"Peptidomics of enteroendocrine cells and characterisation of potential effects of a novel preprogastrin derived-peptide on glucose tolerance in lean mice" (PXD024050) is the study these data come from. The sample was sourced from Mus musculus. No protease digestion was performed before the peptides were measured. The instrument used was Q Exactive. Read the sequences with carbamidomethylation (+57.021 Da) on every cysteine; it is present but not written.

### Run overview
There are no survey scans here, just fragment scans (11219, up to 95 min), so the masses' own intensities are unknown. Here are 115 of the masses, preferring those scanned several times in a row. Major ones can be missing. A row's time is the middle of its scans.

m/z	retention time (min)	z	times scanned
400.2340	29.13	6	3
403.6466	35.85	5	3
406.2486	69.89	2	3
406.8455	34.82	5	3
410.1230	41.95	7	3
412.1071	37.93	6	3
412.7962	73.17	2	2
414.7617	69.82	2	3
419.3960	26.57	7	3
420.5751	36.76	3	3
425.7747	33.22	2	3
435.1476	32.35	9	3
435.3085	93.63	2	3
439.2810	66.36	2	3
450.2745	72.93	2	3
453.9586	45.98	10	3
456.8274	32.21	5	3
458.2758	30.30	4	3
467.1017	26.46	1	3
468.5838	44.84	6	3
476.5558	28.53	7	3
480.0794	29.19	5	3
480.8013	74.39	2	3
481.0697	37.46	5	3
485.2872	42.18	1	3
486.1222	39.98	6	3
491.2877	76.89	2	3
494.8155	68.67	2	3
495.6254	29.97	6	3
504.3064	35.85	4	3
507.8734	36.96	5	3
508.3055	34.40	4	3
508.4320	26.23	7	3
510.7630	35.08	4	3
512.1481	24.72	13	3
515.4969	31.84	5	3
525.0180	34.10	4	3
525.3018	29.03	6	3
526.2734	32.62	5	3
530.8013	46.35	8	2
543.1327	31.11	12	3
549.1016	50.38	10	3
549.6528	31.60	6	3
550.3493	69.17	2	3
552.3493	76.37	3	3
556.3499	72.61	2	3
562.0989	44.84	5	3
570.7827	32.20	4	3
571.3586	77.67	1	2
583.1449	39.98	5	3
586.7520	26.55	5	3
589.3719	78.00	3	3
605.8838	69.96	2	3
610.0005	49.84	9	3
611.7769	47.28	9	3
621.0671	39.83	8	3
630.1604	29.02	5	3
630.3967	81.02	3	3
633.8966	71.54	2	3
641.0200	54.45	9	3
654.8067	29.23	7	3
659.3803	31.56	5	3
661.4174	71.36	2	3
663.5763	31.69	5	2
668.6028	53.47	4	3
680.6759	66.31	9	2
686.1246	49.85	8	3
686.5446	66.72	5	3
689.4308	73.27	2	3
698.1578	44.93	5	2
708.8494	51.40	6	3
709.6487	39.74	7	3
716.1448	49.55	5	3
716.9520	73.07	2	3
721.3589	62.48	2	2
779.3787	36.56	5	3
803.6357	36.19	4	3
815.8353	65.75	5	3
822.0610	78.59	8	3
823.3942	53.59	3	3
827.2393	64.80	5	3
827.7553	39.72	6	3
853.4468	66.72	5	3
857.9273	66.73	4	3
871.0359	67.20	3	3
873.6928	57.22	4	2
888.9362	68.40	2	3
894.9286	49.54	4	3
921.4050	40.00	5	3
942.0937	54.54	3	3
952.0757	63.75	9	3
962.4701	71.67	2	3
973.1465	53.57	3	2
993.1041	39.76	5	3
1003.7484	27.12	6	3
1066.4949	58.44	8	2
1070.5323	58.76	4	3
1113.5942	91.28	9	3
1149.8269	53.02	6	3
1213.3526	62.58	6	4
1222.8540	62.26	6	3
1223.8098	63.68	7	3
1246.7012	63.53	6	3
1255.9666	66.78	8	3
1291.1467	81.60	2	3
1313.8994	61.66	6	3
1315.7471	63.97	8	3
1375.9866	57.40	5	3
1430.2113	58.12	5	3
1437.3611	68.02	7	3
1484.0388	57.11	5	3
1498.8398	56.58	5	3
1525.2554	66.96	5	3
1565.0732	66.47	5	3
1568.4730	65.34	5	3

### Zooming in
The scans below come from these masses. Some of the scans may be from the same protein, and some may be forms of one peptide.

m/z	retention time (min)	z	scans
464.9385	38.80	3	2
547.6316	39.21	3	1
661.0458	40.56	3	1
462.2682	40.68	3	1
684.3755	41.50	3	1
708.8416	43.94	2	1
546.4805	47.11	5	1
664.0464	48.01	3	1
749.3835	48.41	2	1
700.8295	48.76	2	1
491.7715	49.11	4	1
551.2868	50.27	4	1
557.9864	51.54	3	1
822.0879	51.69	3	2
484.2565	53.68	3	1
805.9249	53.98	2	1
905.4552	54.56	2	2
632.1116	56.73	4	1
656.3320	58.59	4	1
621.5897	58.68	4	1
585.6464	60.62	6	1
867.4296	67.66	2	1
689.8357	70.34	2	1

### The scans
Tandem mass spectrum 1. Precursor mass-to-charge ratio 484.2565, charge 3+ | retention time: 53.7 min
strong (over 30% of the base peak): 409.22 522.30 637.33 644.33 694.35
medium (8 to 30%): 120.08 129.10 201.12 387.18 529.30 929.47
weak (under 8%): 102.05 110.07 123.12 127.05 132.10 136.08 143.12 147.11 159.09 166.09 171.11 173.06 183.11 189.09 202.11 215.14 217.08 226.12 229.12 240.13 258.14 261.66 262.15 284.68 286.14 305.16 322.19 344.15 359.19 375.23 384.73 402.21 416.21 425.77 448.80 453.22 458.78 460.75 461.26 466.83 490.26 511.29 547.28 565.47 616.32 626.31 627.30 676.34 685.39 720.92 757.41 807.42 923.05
Possible sequences:
1. KETGLDLGDLSRF | 0.99
Annotated peaks:
* 102.05 = immonium E
* 120.08 = immonium F
* 143.12 = int. GL-28
* 166.09 = y1
* 171.11 = int. GL
* 173.06 = int. GD
* 183.11 = int. LS-18
* 201.12 = int. LS
* 229.12 = int. LD
* 240.13 = b2-18
* 258.14 = b2
* 261.66 = y4^2
* 286.14 = int. GLD
* 305.16 = y2-17
* 322.19 = y2
* 359.19 = b3
* 387.18 = int. TGLD
* 409.22 = y3
* 416.21 = b4
* 453.22 = y8-17^2
* 511.29 = b5-18
* 522.30 = y4
* 529.30 = b5
* 626.31 = b6-18
* 627.30 = b6-17
* 637.33 = y5
* 644.33 = b6
* 676.34 = y6-18
* 694.35 = y6
* 757.41 = b7
* 929.47 = b9

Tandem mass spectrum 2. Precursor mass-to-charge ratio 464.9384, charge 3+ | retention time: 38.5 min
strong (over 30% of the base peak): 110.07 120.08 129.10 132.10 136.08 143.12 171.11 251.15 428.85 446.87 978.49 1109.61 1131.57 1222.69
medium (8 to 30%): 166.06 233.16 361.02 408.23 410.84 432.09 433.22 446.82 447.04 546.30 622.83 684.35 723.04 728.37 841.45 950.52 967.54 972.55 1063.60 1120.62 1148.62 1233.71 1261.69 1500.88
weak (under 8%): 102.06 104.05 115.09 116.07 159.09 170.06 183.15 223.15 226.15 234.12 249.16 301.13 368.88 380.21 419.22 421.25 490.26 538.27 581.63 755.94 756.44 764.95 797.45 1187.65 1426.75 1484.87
Possible sequences:
1. AVLHGEIKHYLL | 0.90
Annotated peaks:
* 102.06 = immonium E
* 110.07 = immonium H
* 132.10 = y1
* 136.08 = immonium Y
* 143.12 = a2
* 171.11 = b2
* 421.25 = b4
* 546.30 = y9-18^2
* 967.54 = b9-18
* 972.55 = y8
* 1109.61 = y9
* 1120.62 = a10
* 1148.62 = b10
* 1222.69 = y10
* 1233.71 = a11
* 1261.69 = b11

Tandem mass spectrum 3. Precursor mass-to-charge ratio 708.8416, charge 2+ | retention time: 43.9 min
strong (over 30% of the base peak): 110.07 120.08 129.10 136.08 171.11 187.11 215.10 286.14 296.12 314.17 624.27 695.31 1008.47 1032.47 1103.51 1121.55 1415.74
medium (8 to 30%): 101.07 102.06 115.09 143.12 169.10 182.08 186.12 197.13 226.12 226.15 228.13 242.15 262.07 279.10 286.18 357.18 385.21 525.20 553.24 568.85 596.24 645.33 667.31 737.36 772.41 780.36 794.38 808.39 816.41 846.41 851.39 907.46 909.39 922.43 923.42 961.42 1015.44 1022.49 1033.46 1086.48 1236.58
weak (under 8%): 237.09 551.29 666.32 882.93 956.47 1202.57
Possible sequences:
1. VDVAADNSHVLNY | 0.99
Annotated peaks:
* 110.07 = immonium H
* 136.08 = immonium Y
* 143.12 = int. VA-28
* 171.11 = int. VA
* 182.08 = y1
* 187.11 = a2
* 215.10 = b2
* 228.13 = int. LN
* 242.15 = int. VAA
* 279.10 = y2-17
* 286.14 = int. DVA
* 286.18 = a3
* 296.12 = y2
* 314.17 = b3
* 357.18 = int. DVAA
* 385.21 = b4
* 645.33 = y5
* 667.31 = b7-18
* 846.41 = y7
* 909.39 = b9
* 961.42 = y8
* 1008.47 = b10
* 1015.44 = y9-17
* 1032.47 = y9
* 1086.48 = y10-17
* 1103.51 = y10
* 1121.55 = b11
* 1202.57 = y11

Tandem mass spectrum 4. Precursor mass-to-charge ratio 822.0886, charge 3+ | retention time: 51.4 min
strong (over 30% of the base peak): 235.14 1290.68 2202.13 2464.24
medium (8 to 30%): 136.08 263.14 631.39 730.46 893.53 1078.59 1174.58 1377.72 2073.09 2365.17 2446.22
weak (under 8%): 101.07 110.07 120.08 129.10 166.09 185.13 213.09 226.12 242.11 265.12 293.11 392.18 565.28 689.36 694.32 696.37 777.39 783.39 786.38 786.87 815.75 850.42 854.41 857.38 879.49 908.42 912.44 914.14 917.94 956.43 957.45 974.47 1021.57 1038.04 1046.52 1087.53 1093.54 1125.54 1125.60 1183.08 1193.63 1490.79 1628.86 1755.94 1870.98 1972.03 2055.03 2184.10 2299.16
Possible sequences:
1. VYETTDKHLSPDGQYVPRIVF | 0.99
Annotated peaks:
* 101.07 = immonium Q
* 110.07 = immonium H
* 120.08 = immonium F
* 136.08 = immonium Y
* 166.09 = y1
* 213.09 = int. PD
* 235.14 = a2
* 263.14 = b2
* 265.12 = int. YE-28
* 293.11 = int. YE
* 392.18 = b3
* 631.39 = y5
* 689.36 = y12^2
* 730.46 = y6
* 786.38 = b14^2
* 893.53 = y7
* 908.42 = b16-18^2
* 956.43 = b8-18
* 957.45 = b8-17
* 974.47 = b8
* 1021.57 = y8
* 1078.59 = y9
* 1087.53 = b9
* 1174.58 = b10
* 1183.08 = y20^2
* 1193.63 = y10
* 1290.68 = y11
* 1377.72 = y12
* 1490.79 = y13
* 1755.94 = y15
* 1870.98 = y16
* 1972.03 = y17
* 2055.03 = y18-18
* 2073.09 = y18
* 2184.10 = y19-18
* 2202.13 = y19
* 2299.16 = b20
* 2365.17 = y20
* 2464.24 = precursor

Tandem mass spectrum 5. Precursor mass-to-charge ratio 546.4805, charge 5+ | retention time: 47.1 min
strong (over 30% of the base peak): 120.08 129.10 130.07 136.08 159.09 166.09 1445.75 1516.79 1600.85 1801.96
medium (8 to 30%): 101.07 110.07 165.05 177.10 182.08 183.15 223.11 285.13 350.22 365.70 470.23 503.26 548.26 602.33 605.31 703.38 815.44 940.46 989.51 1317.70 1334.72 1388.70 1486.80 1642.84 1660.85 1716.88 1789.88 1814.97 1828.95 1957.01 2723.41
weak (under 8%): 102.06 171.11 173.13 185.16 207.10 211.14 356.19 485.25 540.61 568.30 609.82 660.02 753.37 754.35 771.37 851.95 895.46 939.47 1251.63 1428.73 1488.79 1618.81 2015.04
Possible sequences:
1. MKLKEIDRTAMQAWSPAQNHPIY | 0.90
Annotated peaks:
* 101.07 = immonium Q
* 102.06 = immonium E
* 110.07 = immonium H
* 136.08 = immonium Y
* 159.09 = immonium W
* 182.08 = y1
* 470.23 = y8^2
* 548.26 = int. PAQNH
* 568.30 = b14^3
* 754.35 = y6-17
* 771.37 = y6
* 851.95 = b14^2
* 895.46 = b15^2
* 939.47 = y8
* 1317.70 = b11
* 1428.73 = b12-17
* 1445.75 = b12
* 1516.79 = b13
* 1789.88 = b15

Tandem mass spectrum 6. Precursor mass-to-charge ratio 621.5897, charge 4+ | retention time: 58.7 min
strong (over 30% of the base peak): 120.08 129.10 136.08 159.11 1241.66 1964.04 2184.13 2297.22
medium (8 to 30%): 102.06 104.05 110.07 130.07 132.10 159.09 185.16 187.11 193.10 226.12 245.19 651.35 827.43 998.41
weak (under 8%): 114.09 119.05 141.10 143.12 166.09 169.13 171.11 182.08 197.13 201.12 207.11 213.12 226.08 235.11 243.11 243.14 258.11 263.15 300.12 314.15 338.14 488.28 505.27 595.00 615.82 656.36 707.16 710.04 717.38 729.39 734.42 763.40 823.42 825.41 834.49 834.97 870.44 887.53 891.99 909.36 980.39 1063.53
Possible sequences: no confident match

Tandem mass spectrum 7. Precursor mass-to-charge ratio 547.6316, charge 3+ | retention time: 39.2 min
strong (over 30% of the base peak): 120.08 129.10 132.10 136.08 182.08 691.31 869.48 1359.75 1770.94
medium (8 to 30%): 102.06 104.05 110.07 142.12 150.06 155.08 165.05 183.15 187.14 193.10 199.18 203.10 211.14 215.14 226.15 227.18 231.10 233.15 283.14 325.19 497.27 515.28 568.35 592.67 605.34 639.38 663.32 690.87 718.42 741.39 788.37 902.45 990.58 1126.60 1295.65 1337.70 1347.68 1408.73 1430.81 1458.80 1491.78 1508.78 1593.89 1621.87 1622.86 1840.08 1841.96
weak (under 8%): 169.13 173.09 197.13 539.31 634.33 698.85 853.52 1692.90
Possible sequences:
1. GYGERGAPPKIPGGATL | 0.90
Annotated peaks:
* 102.06 = immonium E
* 132.10 = y1
* 136.08 = immonium Y
* 193.10 = a2
* 215.14 = y2-18
* 233.15 = y2
* 283.14 = int. PGGA
* 325.19 = int. IPGG
* 497.27 = y6-18
* 515.28 = y6
* 663.32 = a7
* 691.31 = b7
* 788.37 = b8
* 853.52 = y9
* 1126.60 = b11
* 1337.70 = b14
* 1408.73 = b15
* 1491.78 = b16-18

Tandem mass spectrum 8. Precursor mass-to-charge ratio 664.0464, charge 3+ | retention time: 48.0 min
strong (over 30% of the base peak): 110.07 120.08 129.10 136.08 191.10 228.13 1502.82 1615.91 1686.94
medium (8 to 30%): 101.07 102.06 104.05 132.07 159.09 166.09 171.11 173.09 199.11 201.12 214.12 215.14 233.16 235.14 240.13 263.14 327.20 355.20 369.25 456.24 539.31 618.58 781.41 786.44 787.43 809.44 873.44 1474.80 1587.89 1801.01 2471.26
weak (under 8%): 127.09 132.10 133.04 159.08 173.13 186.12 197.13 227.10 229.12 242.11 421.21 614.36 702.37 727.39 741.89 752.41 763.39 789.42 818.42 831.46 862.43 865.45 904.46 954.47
Possible sequences:
1. INVETTKKYAPTGVIAITA | 0.99
Annotated peaks:
* 102.06 = immonium E
* 136.08 = immonium Y
* 159.08 = int. TG
* 171.11 = int. PT-28
* 173.09 = y2-18
* 186.12 = int. NV-28
* 191.10 = y2
* 197.13 = int. IT-18
* 199.11 = int. PT
* 201.12 = int. VE-28
* 214.12 = int. NV
* 215.14 = int. IT
* 228.13 = b2
* 229.12 = int. VE
* 327.20 = b3
* 355.20 = int. PTGV
* 456.24 = b4
* 786.44 = b7
* 1502.82 = b14
* 1615.91 = b15
* 1686.94 = b16

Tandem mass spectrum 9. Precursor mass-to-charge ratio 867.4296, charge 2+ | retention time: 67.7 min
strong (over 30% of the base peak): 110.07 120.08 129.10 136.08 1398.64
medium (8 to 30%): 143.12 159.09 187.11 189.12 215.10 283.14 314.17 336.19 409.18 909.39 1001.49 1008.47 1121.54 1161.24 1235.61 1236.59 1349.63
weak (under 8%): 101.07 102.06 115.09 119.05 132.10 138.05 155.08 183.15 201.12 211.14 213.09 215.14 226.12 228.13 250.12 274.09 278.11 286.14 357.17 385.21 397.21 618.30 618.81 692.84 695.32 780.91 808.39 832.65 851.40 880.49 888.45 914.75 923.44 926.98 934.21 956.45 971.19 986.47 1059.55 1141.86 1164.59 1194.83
Relative to scan 3, this peptide measures about 317.18 Da heavier. Shared peaks include scan 3's b2, b3, b4, b9, b10 and b11. Moved by the same mass: scan 3's y9 to 1349.63 (y12 here).
Possible sequences:
1. VDVAADNSHVLNYFGL | 0.99
Annotated peaks:
* 110.07 = immonium H
* 120.08 = immonium F
* 132.10 = y1
* 136.08 = immonium Y
* 187.11 = a2
* 189.12 = y2
* 215.10 = b2
* 228.13 = int. LN
* 250.12 = int. NY-28
* 278.11 = int. NY
* 286.14 = int. DVA
* 314.17 = b3
* 336.19 = y3
* 357.17 = int. DVAA
* 385.21 = b4
* 618.30 = b12^2
* 909.39 = b9
* 1008.47 = b10
* 1121.54 = b11
* 1235.61 = b12
* 1349.63 = y12
* 1398.64 = b13

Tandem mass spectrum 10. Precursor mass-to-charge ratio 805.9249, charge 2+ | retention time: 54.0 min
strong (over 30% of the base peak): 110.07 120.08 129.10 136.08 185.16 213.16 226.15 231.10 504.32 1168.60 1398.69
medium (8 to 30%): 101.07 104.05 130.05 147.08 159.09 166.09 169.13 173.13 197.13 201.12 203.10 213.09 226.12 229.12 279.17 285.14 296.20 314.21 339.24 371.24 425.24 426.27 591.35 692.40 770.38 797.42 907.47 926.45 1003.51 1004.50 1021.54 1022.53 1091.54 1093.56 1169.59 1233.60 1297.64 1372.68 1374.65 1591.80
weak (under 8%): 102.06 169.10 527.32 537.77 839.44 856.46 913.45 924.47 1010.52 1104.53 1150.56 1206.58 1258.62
Possible sequences:
1. LVTEFNSQTSPKIF | 0.99
Annotated peaks:
* 101.07 = immonium Q
* 102.06 = immonium E
* 120.08 = immonium F
* 166.09 = y1
* 173.13 = int. VT-28
* 185.16 = a2
* 201.12 = int. VT
* 203.10 = int. TE-28
* 213.09 = int. TE-18
* 213.16 = b2
* 226.15 = int. PK
* 231.10 = int. TE
* 279.17 = y2
* 296.20 = b3-18
* 314.21 = b3
* 339.24 = int. PKI
* 425.24 = b4-18
* 426.27 = int. SPKI
* 504.32 = y4
* 591.35 = y5
* 692.40 = y6
* 797.42 = precursor-17^2
* 1004.50 = y9-17
* 1021.54 = y9
* 1168.60 = y10
* 1297.64 = y11
* 1398.69 = y12

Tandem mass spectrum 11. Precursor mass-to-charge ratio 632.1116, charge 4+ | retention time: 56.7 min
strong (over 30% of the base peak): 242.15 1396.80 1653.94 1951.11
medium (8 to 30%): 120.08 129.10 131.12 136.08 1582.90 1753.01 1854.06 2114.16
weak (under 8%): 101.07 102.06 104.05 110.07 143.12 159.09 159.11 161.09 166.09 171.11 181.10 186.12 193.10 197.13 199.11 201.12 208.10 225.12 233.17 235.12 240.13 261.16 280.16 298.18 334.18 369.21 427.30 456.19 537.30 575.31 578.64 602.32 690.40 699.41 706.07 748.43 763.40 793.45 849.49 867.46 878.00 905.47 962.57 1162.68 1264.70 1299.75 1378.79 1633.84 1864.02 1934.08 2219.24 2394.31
Possible sequences:
1. LQIGYPTVASVPHSIINGYKRVL | 0.99
Annotated peaks:
* 101.07 = immonium Q
* 110.07 = immonium H
* 136.08 = immonium Y
* 143.12 = int. IG-28
* 171.11 = int. IG
* 181.10 = int. PT-18
* 197.13 = int. VP
* 199.11 = int. PT
* 201.12 = int. TV
* 225.12 = b2-17
* 235.12 = int. PH
* 242.15 = b2
* 280.16 = int. PTV-18
* 298.18 = int. PTV
* 334.18 = int. IGY
* 369.21 = int. PTVA
* 575.31 = b5
* 690.40 = y12-17^2
* 748.43 = y13^2
* 849.49 = y7
* 962.57 = y8
* 1162.68 = y10
* 1299.75 = y11
* 1378.79 = y12-18
* 1396.80 = y12
* 1582.90 = y14
* 1653.94 = y15
* 1753.01 = y16
* 1854.06 = y17
* 1934.08 = y18-17
* 1951.11 = y18
* 2114.16 = y19
* 2394.31 = b22

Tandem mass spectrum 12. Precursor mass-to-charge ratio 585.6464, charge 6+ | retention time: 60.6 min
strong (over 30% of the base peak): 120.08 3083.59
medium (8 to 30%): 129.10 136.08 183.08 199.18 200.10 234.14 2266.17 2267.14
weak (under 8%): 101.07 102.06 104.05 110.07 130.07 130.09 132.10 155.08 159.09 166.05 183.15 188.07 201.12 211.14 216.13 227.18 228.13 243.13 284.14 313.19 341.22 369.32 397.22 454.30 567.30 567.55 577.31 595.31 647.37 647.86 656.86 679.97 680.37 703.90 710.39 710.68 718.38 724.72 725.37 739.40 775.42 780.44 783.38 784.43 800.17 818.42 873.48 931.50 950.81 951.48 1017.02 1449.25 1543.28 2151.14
Possible sequences: no peptide assigned

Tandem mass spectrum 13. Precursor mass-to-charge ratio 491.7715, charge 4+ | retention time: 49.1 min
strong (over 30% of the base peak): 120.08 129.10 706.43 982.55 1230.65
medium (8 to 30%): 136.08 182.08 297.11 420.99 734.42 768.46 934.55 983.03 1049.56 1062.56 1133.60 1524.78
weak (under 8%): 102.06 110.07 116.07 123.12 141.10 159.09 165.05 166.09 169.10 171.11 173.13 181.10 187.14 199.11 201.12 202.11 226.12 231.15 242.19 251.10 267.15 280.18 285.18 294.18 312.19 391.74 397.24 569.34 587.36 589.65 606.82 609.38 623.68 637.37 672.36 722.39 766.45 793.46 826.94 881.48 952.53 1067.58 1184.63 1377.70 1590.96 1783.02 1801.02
Possible sequences:
1. PTLKFFPAGPDRKVIDY | 0.99
Annotated peaks:
* 120.08 = immonium F
* 136.08 = immonium Y
* 141.10 = int. PA-28
* 169.10 = int. PA
* 171.11 = a2
* 181.10 = b2-18
* 182.08 = y1
* 199.11 = b2
* 226.12 = int. PAG
* 242.19 = int. LK
* 285.18 = b5-18^2
* 294.18 = b5^2
* 297.11 = y2
* 312.19 = b3
* 397.24 = y6^2
* 569.34 = b5-18
* 587.36 = b5
* 606.82 = y11-18^2
* 706.43 = a6
* 734.42 = b6
* 793.46 = y6
* 826.94 = y14^2
* 1062.56 = y9
* 1133.60 = y10
* 1230.65 = y11
* 1377.70 = y12
* 1524.78 = y13
* 1783.02 = b16

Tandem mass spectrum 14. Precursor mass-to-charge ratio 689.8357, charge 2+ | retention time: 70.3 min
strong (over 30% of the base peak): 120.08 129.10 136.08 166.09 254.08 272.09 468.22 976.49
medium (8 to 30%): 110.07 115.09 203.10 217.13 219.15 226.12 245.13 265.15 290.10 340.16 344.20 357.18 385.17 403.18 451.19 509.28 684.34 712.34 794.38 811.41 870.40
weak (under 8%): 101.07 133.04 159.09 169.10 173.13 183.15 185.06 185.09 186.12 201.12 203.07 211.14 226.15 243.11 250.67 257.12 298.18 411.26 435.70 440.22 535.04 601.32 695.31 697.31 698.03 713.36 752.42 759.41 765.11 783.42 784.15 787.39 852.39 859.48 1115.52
Possible sequences:
1. DSSLPQNQPFVF | 0.99
Annotated peaks:
* 101.07 = immonium Q
* 120.08 = immonium F
* 166.09 = y1
* 185.06 = b2-18
* 203.07 = b2
* 265.15 = y2
* 272.09 = b3-18
* 290.10 = b3
* 298.18 = int. SLP
* 340.16 = int. PQN
* 344.20 = int. PFV
* 385.17 = b4-18
* 403.18 = b4
* 468.22 = int. PQNQ
* 509.28 = y4
* 712.34 = int. PQNQPF
* 852.39 = b8-18
* 870.40 = b8
* 976.49 = y8

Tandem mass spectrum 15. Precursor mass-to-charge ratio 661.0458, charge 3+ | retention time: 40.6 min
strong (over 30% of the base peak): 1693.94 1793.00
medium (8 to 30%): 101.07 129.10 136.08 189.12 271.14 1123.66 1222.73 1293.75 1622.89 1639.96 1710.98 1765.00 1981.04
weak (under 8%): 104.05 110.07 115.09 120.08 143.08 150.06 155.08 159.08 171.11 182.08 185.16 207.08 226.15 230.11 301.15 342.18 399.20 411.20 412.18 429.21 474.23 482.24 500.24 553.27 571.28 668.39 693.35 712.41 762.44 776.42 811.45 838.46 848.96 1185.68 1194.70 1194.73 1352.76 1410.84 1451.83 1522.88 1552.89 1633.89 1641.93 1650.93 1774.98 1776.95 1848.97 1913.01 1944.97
Possible sequences:
1. AAQASAAPKAGTATGRIVAVIG | 0.90
Annotated peaks:
* 101.07 = immonium Q
* 115.09 = a2
* 143.08 = b2
* 159.08 = int. AS
* 171.11 = y2-18
* 189.12 = y2
* 226.15 = int. PK
* 230.11 = int. ASA
* 271.14 = b3
* 301.15 = int. ASAA
* 342.18 = b4
* 411.20 = b5-18
* 412.18 = b5-17
* 429.21 = b5
* 482.24 = b6-18
* 500.24 = b6
* 553.27 = b7-18
* 571.28 = b7
* 838.46 = b19-18^2
* 1185.68 = y13
* 1410.84 = y15
* 1552.89 = y17
* 1622.89 = b18
* 1639.96 = y18
* 1693.94 = b19
* 1710.98 = y19
* 1765.00 = a20
* 1774.98 = b20-18
* 1793.00 = b20

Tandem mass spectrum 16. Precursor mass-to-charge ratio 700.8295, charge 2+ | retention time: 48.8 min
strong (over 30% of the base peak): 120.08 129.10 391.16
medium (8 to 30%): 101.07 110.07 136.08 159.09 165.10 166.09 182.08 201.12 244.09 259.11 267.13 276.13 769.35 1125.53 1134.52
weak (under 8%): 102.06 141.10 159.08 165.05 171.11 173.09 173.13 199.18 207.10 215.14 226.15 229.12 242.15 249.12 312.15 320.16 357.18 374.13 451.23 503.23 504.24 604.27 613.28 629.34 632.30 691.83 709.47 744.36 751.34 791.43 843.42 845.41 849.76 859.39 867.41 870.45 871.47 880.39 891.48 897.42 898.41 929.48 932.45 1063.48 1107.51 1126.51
Possible sequences:
1. FQDLQGKDMATF | 0.99
Annotated peaks:
* 101.07 = immonium Q
* 120.08 = immonium F
* 166.09 = y1
* 173.09 = int. AT
* 201.12 = int. DL-28
* 229.12 = int. DL
* 242.15 = int. LQ
* 244.09 = int. QD
* 249.12 = y2-18
* 259.11 = b2-17
* 267.13 = y2
* 276.13 = b2
* 320.16 = y3-18
* 357.18 = int. QDL
* 374.13 = b3-17
* 391.16 = b3
* 504.24 = b4
* 632.30 = b5
* 691.83 = precursor-18^2
* 751.34 = y7-18
* 769.35 = y7
* 880.39 = y8-17
* 897.42 = y8
* 932.45 = b8
* 1063.48 = b9
* 1107.51 = y10-18
* 1125.53 = y10
* 1134.52 = b10

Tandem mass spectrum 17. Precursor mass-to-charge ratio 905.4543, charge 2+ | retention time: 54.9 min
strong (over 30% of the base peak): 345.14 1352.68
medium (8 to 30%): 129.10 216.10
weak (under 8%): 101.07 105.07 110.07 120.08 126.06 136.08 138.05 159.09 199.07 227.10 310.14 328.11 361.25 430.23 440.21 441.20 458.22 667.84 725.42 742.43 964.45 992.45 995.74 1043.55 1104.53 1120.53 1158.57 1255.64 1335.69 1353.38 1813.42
Possible sequences:
1. SQEIPPDWDQGPVKTL | 0.99
Annotated peaks:
* 101.07 = immonium Q
* 159.09 = immonium W
* 199.07 = b2-17
* 216.10 = b2
* 310.14 = int. PPD
* 328.11 = b3-17
* 345.14 = b3
* 361.25 = y3
* 430.23 = a4
* 440.21 = b4-18
* 441.20 = b4-17
* 458.22 = b4
* 667.84 = y12-18^2
* 725.42 = y7-17
* 1043.55 = y9
* 1158.57 = y10
* 1255.64 = y11
* 1352.68 = y12

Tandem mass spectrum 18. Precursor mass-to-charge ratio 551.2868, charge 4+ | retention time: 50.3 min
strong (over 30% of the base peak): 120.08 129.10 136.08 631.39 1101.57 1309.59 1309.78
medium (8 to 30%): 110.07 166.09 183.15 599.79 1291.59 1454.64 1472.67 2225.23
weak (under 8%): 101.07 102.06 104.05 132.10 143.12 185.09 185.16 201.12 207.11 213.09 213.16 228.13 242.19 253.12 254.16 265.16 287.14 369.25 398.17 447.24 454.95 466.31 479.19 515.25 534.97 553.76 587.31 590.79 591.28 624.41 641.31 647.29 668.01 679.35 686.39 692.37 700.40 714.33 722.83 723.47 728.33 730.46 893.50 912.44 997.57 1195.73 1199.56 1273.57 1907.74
Compared with scan 4, this peptide measures about 262.13 Da lighter. Recurring here: scan 4's y1, y5 and y6. Shifted by that mass: scan 4's b10 to 912.44 (b8 here).
Possible sequences:
1. ETTDKHLSPDGQYVPRIVF | 0.90
Annotated peaks:
* 101.07 = immonium Q
* 102.06 = a1
* 110.07 = immonium H
* 120.08 = immonium F
* 136.08 = immonium Y
* 166.09 = y1
* 185.09 = int. SP
* 185.16 = int. IV-28
* 201.12 = int. LS
* 213.09 = b2-18
* 213.16 = int. IV
* 254.16 = int. PR
* 398.17 = int. PDGQ
* 466.31 = int. VPRI
* 553.76 = b10-18^2
* 591.28 = b11^2
* 631.39 = y5
* 728.33 = b13-17^2
* 730.46 = y6
* 912.44 = b8
* 1291.59 = b12-18
* 1309.59 = b12
* 1454.64 = b13-18
* 1472.67 = b13

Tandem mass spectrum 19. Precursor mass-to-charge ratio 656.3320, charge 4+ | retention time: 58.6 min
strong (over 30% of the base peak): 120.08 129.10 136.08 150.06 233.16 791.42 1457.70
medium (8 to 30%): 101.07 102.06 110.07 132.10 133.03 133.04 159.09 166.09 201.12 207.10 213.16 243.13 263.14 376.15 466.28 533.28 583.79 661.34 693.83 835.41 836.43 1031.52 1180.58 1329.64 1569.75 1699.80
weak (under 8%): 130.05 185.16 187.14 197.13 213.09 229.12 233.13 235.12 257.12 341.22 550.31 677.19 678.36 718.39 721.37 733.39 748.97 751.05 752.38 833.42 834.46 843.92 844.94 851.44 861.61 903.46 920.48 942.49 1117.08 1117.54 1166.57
Possible sequences:
1. KHSLPDLPYDYGALEPHINAQIM | 0.90
Annotated peaks:
* 101.07 = immonium Q
* 102.06 = immonium E
* 110.07 = immonium H
* 136.08 = immonium Y
* 150.06 = y1
* 263.14 = y2
* 376.15 = int. PYD
* 466.28 = b4
* 533.28 = int. PHINA
* 583.79 = b10^2
* 661.34 = b6-17
* 678.36 = b6
* 693.83 = b12^2
* 1166.57 = b10
* 1180.58 = b21^2
* 1329.64 = b11
* 1457.70 = b13

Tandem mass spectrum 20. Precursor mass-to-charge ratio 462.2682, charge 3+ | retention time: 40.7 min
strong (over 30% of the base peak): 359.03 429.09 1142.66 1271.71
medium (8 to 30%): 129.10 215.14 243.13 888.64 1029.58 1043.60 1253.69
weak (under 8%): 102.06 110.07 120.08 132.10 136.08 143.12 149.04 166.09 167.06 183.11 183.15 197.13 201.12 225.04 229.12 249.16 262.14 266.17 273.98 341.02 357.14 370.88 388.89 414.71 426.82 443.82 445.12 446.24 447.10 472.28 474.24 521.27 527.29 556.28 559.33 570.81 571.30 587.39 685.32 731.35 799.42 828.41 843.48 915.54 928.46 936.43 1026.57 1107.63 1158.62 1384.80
Possible sequences:
1. LEVQGRDSRLVL | 0.99
Annotated peaks:
* 102.06 = immonium E
* 132.10 = y1
* 201.12 = int. EV-28
* 215.14 = a2
* 229.12 = int. EV
* 243.13 = b2
* 521.27 = b9^2
* 527.29 = b5
* 587.39 = y5
* 915.54 = y8
* 1026.57 = y9-17
* 1043.60 = y9
* 1142.66 = y10
* 1253.69 = b11
* 1271.71 = y11

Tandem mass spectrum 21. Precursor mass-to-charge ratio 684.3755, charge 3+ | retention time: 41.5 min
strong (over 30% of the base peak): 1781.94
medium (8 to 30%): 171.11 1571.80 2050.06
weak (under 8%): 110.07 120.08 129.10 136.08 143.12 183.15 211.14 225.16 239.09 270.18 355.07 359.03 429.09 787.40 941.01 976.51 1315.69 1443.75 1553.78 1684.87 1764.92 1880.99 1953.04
Possible sequences:
1. VAVPLQQGAEQQRRQPVF | 0.90
Annotated peaks:
* 120.08 = immonium F
* 143.12 = a2
* 171.11 = b2
* 183.15 = int. PL-28
* 211.14 = int. PL
* 270.18 = b3
* 941.01 = y16^2
* 976.51 = b10-17
* 1315.69 = y11
* 1443.75 = y12
* 1553.78 = y13-18
* 1571.80 = y13
* 1684.87 = y14
* 1764.92 = y15-17
* 1781.94 = y15

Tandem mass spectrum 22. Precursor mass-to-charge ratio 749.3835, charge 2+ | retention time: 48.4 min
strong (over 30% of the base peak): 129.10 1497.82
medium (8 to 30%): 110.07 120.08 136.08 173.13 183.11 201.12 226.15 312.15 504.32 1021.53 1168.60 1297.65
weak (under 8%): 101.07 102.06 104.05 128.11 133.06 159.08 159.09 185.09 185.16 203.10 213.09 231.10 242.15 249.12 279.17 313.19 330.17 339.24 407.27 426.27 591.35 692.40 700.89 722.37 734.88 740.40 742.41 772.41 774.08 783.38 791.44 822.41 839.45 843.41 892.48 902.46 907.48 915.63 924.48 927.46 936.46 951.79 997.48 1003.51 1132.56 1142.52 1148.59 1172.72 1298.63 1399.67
Compared with scan 10, the neutral mass is about 113.08 Da lighter. Shared peaks include that scan's y2, y4, y5, y6, y9, y10 and y11. Shifted by that mass: that scan's b3 to 201.12 (b2 here).
Possible sequences:
1. VTEFNSQTSPKIF | 0.99
Annotated peaks:
* 101.07 = immonium Q
* 102.06 = immonium E
* 120.08 = immonium F
* 173.13 = a2
* 183.11 = b2-18
* 201.12 = b2
* 279.17 = y2
* 312.15 = b3-18
* 313.19 = int. SPK
* 330.17 = b3
* 339.24 = int. PKI
* 407.27 = y3
* 426.27 = int. SPKI
* 504.32 = y4
* 591.35 = y5
* 692.40 = y6
* 907.48 = y8
* 1003.51 = y9-18
* 1021.53 = y9
* 1168.60 = y10
* 1297.65 = y11

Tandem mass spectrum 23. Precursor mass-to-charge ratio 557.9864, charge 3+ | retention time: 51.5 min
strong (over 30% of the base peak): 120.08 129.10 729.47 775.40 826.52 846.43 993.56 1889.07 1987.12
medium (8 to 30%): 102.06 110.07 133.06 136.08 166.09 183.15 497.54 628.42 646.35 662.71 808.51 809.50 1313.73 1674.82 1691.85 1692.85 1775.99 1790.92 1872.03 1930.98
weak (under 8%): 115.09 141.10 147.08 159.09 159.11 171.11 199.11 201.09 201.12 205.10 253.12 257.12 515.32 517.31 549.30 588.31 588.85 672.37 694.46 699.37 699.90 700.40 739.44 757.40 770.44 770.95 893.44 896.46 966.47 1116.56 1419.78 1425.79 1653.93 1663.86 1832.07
Possible sequences:
1. FGLKAEEAPTLRLIN | 0.99
Annotated peaks:
* 102.06 = immonium E
* 120.08 = immonium F
* 133.06 = y1
* 171.11 = int. GL
* 199.11 = int. PT
* 201.09 = int. AE
* 205.10 = b2
* 515.32 = y4
* 517.31 = b5
* 628.42 = y5
* 646.35 = b6
* 694.46 = int. PTLRLI
* 729.47 = y6
* 757.40 = b7-18
* 770.44 = b14^2
* 775.40 = b7
* 808.51 = y7-18
* 809.50 = y7-17
* 826.52 = y7
* 846.43 = b8
* 1313.73 = b12

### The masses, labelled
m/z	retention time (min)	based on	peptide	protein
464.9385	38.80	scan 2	AVLHGEIKHYLL	Pdia2
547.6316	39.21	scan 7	GYGERGAPPKIPGGATL	Fkbp2
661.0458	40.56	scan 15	AAQASAAPKAGTATGRIVAVIG	Atp5f1b
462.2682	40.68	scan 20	LEVQGRDSRLVL	Atp5f1b
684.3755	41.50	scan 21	VAVPLQQGAEQQRRQPVF	Sec31a
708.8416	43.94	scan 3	VDVAADNSHVLNY	Pdia2
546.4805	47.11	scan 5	MKLKEIDRTAMQAWSPAQNHPIY	Sec31a
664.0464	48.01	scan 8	INVETTKKYAPTGVIAITA	Pdia2
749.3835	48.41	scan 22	VTEFNSQTSPKIF	Pdia2
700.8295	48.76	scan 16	FQDLQGKDMATF	Pdia2
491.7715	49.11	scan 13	PTLKFFPAGPDRKVIDY	Pdia2
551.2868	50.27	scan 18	ETTDKHLSPDGQYVPRIVF	Agr2
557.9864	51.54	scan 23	FGLKAEEAPTLRLIN	Pdia2
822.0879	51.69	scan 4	VYETTDKHLSPDGQYVPRIVF	Agr2
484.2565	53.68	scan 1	KETGLDLGDLSRF	Pdia2
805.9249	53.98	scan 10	LVTEFNSQTSPKIF	Pdia2
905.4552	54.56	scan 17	SQEIPPDWDQGPVKTL	Pdia2
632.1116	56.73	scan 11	LQIGYPTVASVPHSIINGYKRVL	Rplp0
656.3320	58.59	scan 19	KHSLPDLPYDYGALEPHINAQIM	Sod2
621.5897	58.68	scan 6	no label	-
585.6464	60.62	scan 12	no label	-
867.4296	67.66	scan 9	VDVAADNSHVLNYFGL	Pdia2
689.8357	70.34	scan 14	DSSLPQNQPFVF	Fkbp2

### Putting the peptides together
- Scans 1, 2, 3, 8, 9, 10, 13, 16, 17, 22 and 23: 11 peptides of Protein disulfide-isomerase A2 (Pdia2, D3Z6P0). These scans cover residues 182-193, 241-253, 261-274, 316-360, 369-396 and 465-481 of its 527 residues.
- Scans 4 and 18: 2 peptides of Anterior gradient protein 2 homolog (Agr2, O88312). These scans cover residues 110-130 of its 175 residues.
- Scans 5 and 21: 2 peptides of Protein transport protein Sec31A (Sec31a, Q3UPL0). These scans cover residues 1-23 and 410-427 of its 1230 residues.
- Scans 7 and 14: 2 peptides of Peptidyl-prolyl cis-trans isomerase FKBP2 (Fkbp2, P45878). These scans cover residues 65-76 and 109-125 of its 140 residues.
- Scans 15 and 20: 2 peptides of ATP synthase F(1) complex catalytic subunit beta, mitochondrial (Atp5f1b, P56480). These scans cover residues 47-68 and 86-97 of its 529 residues.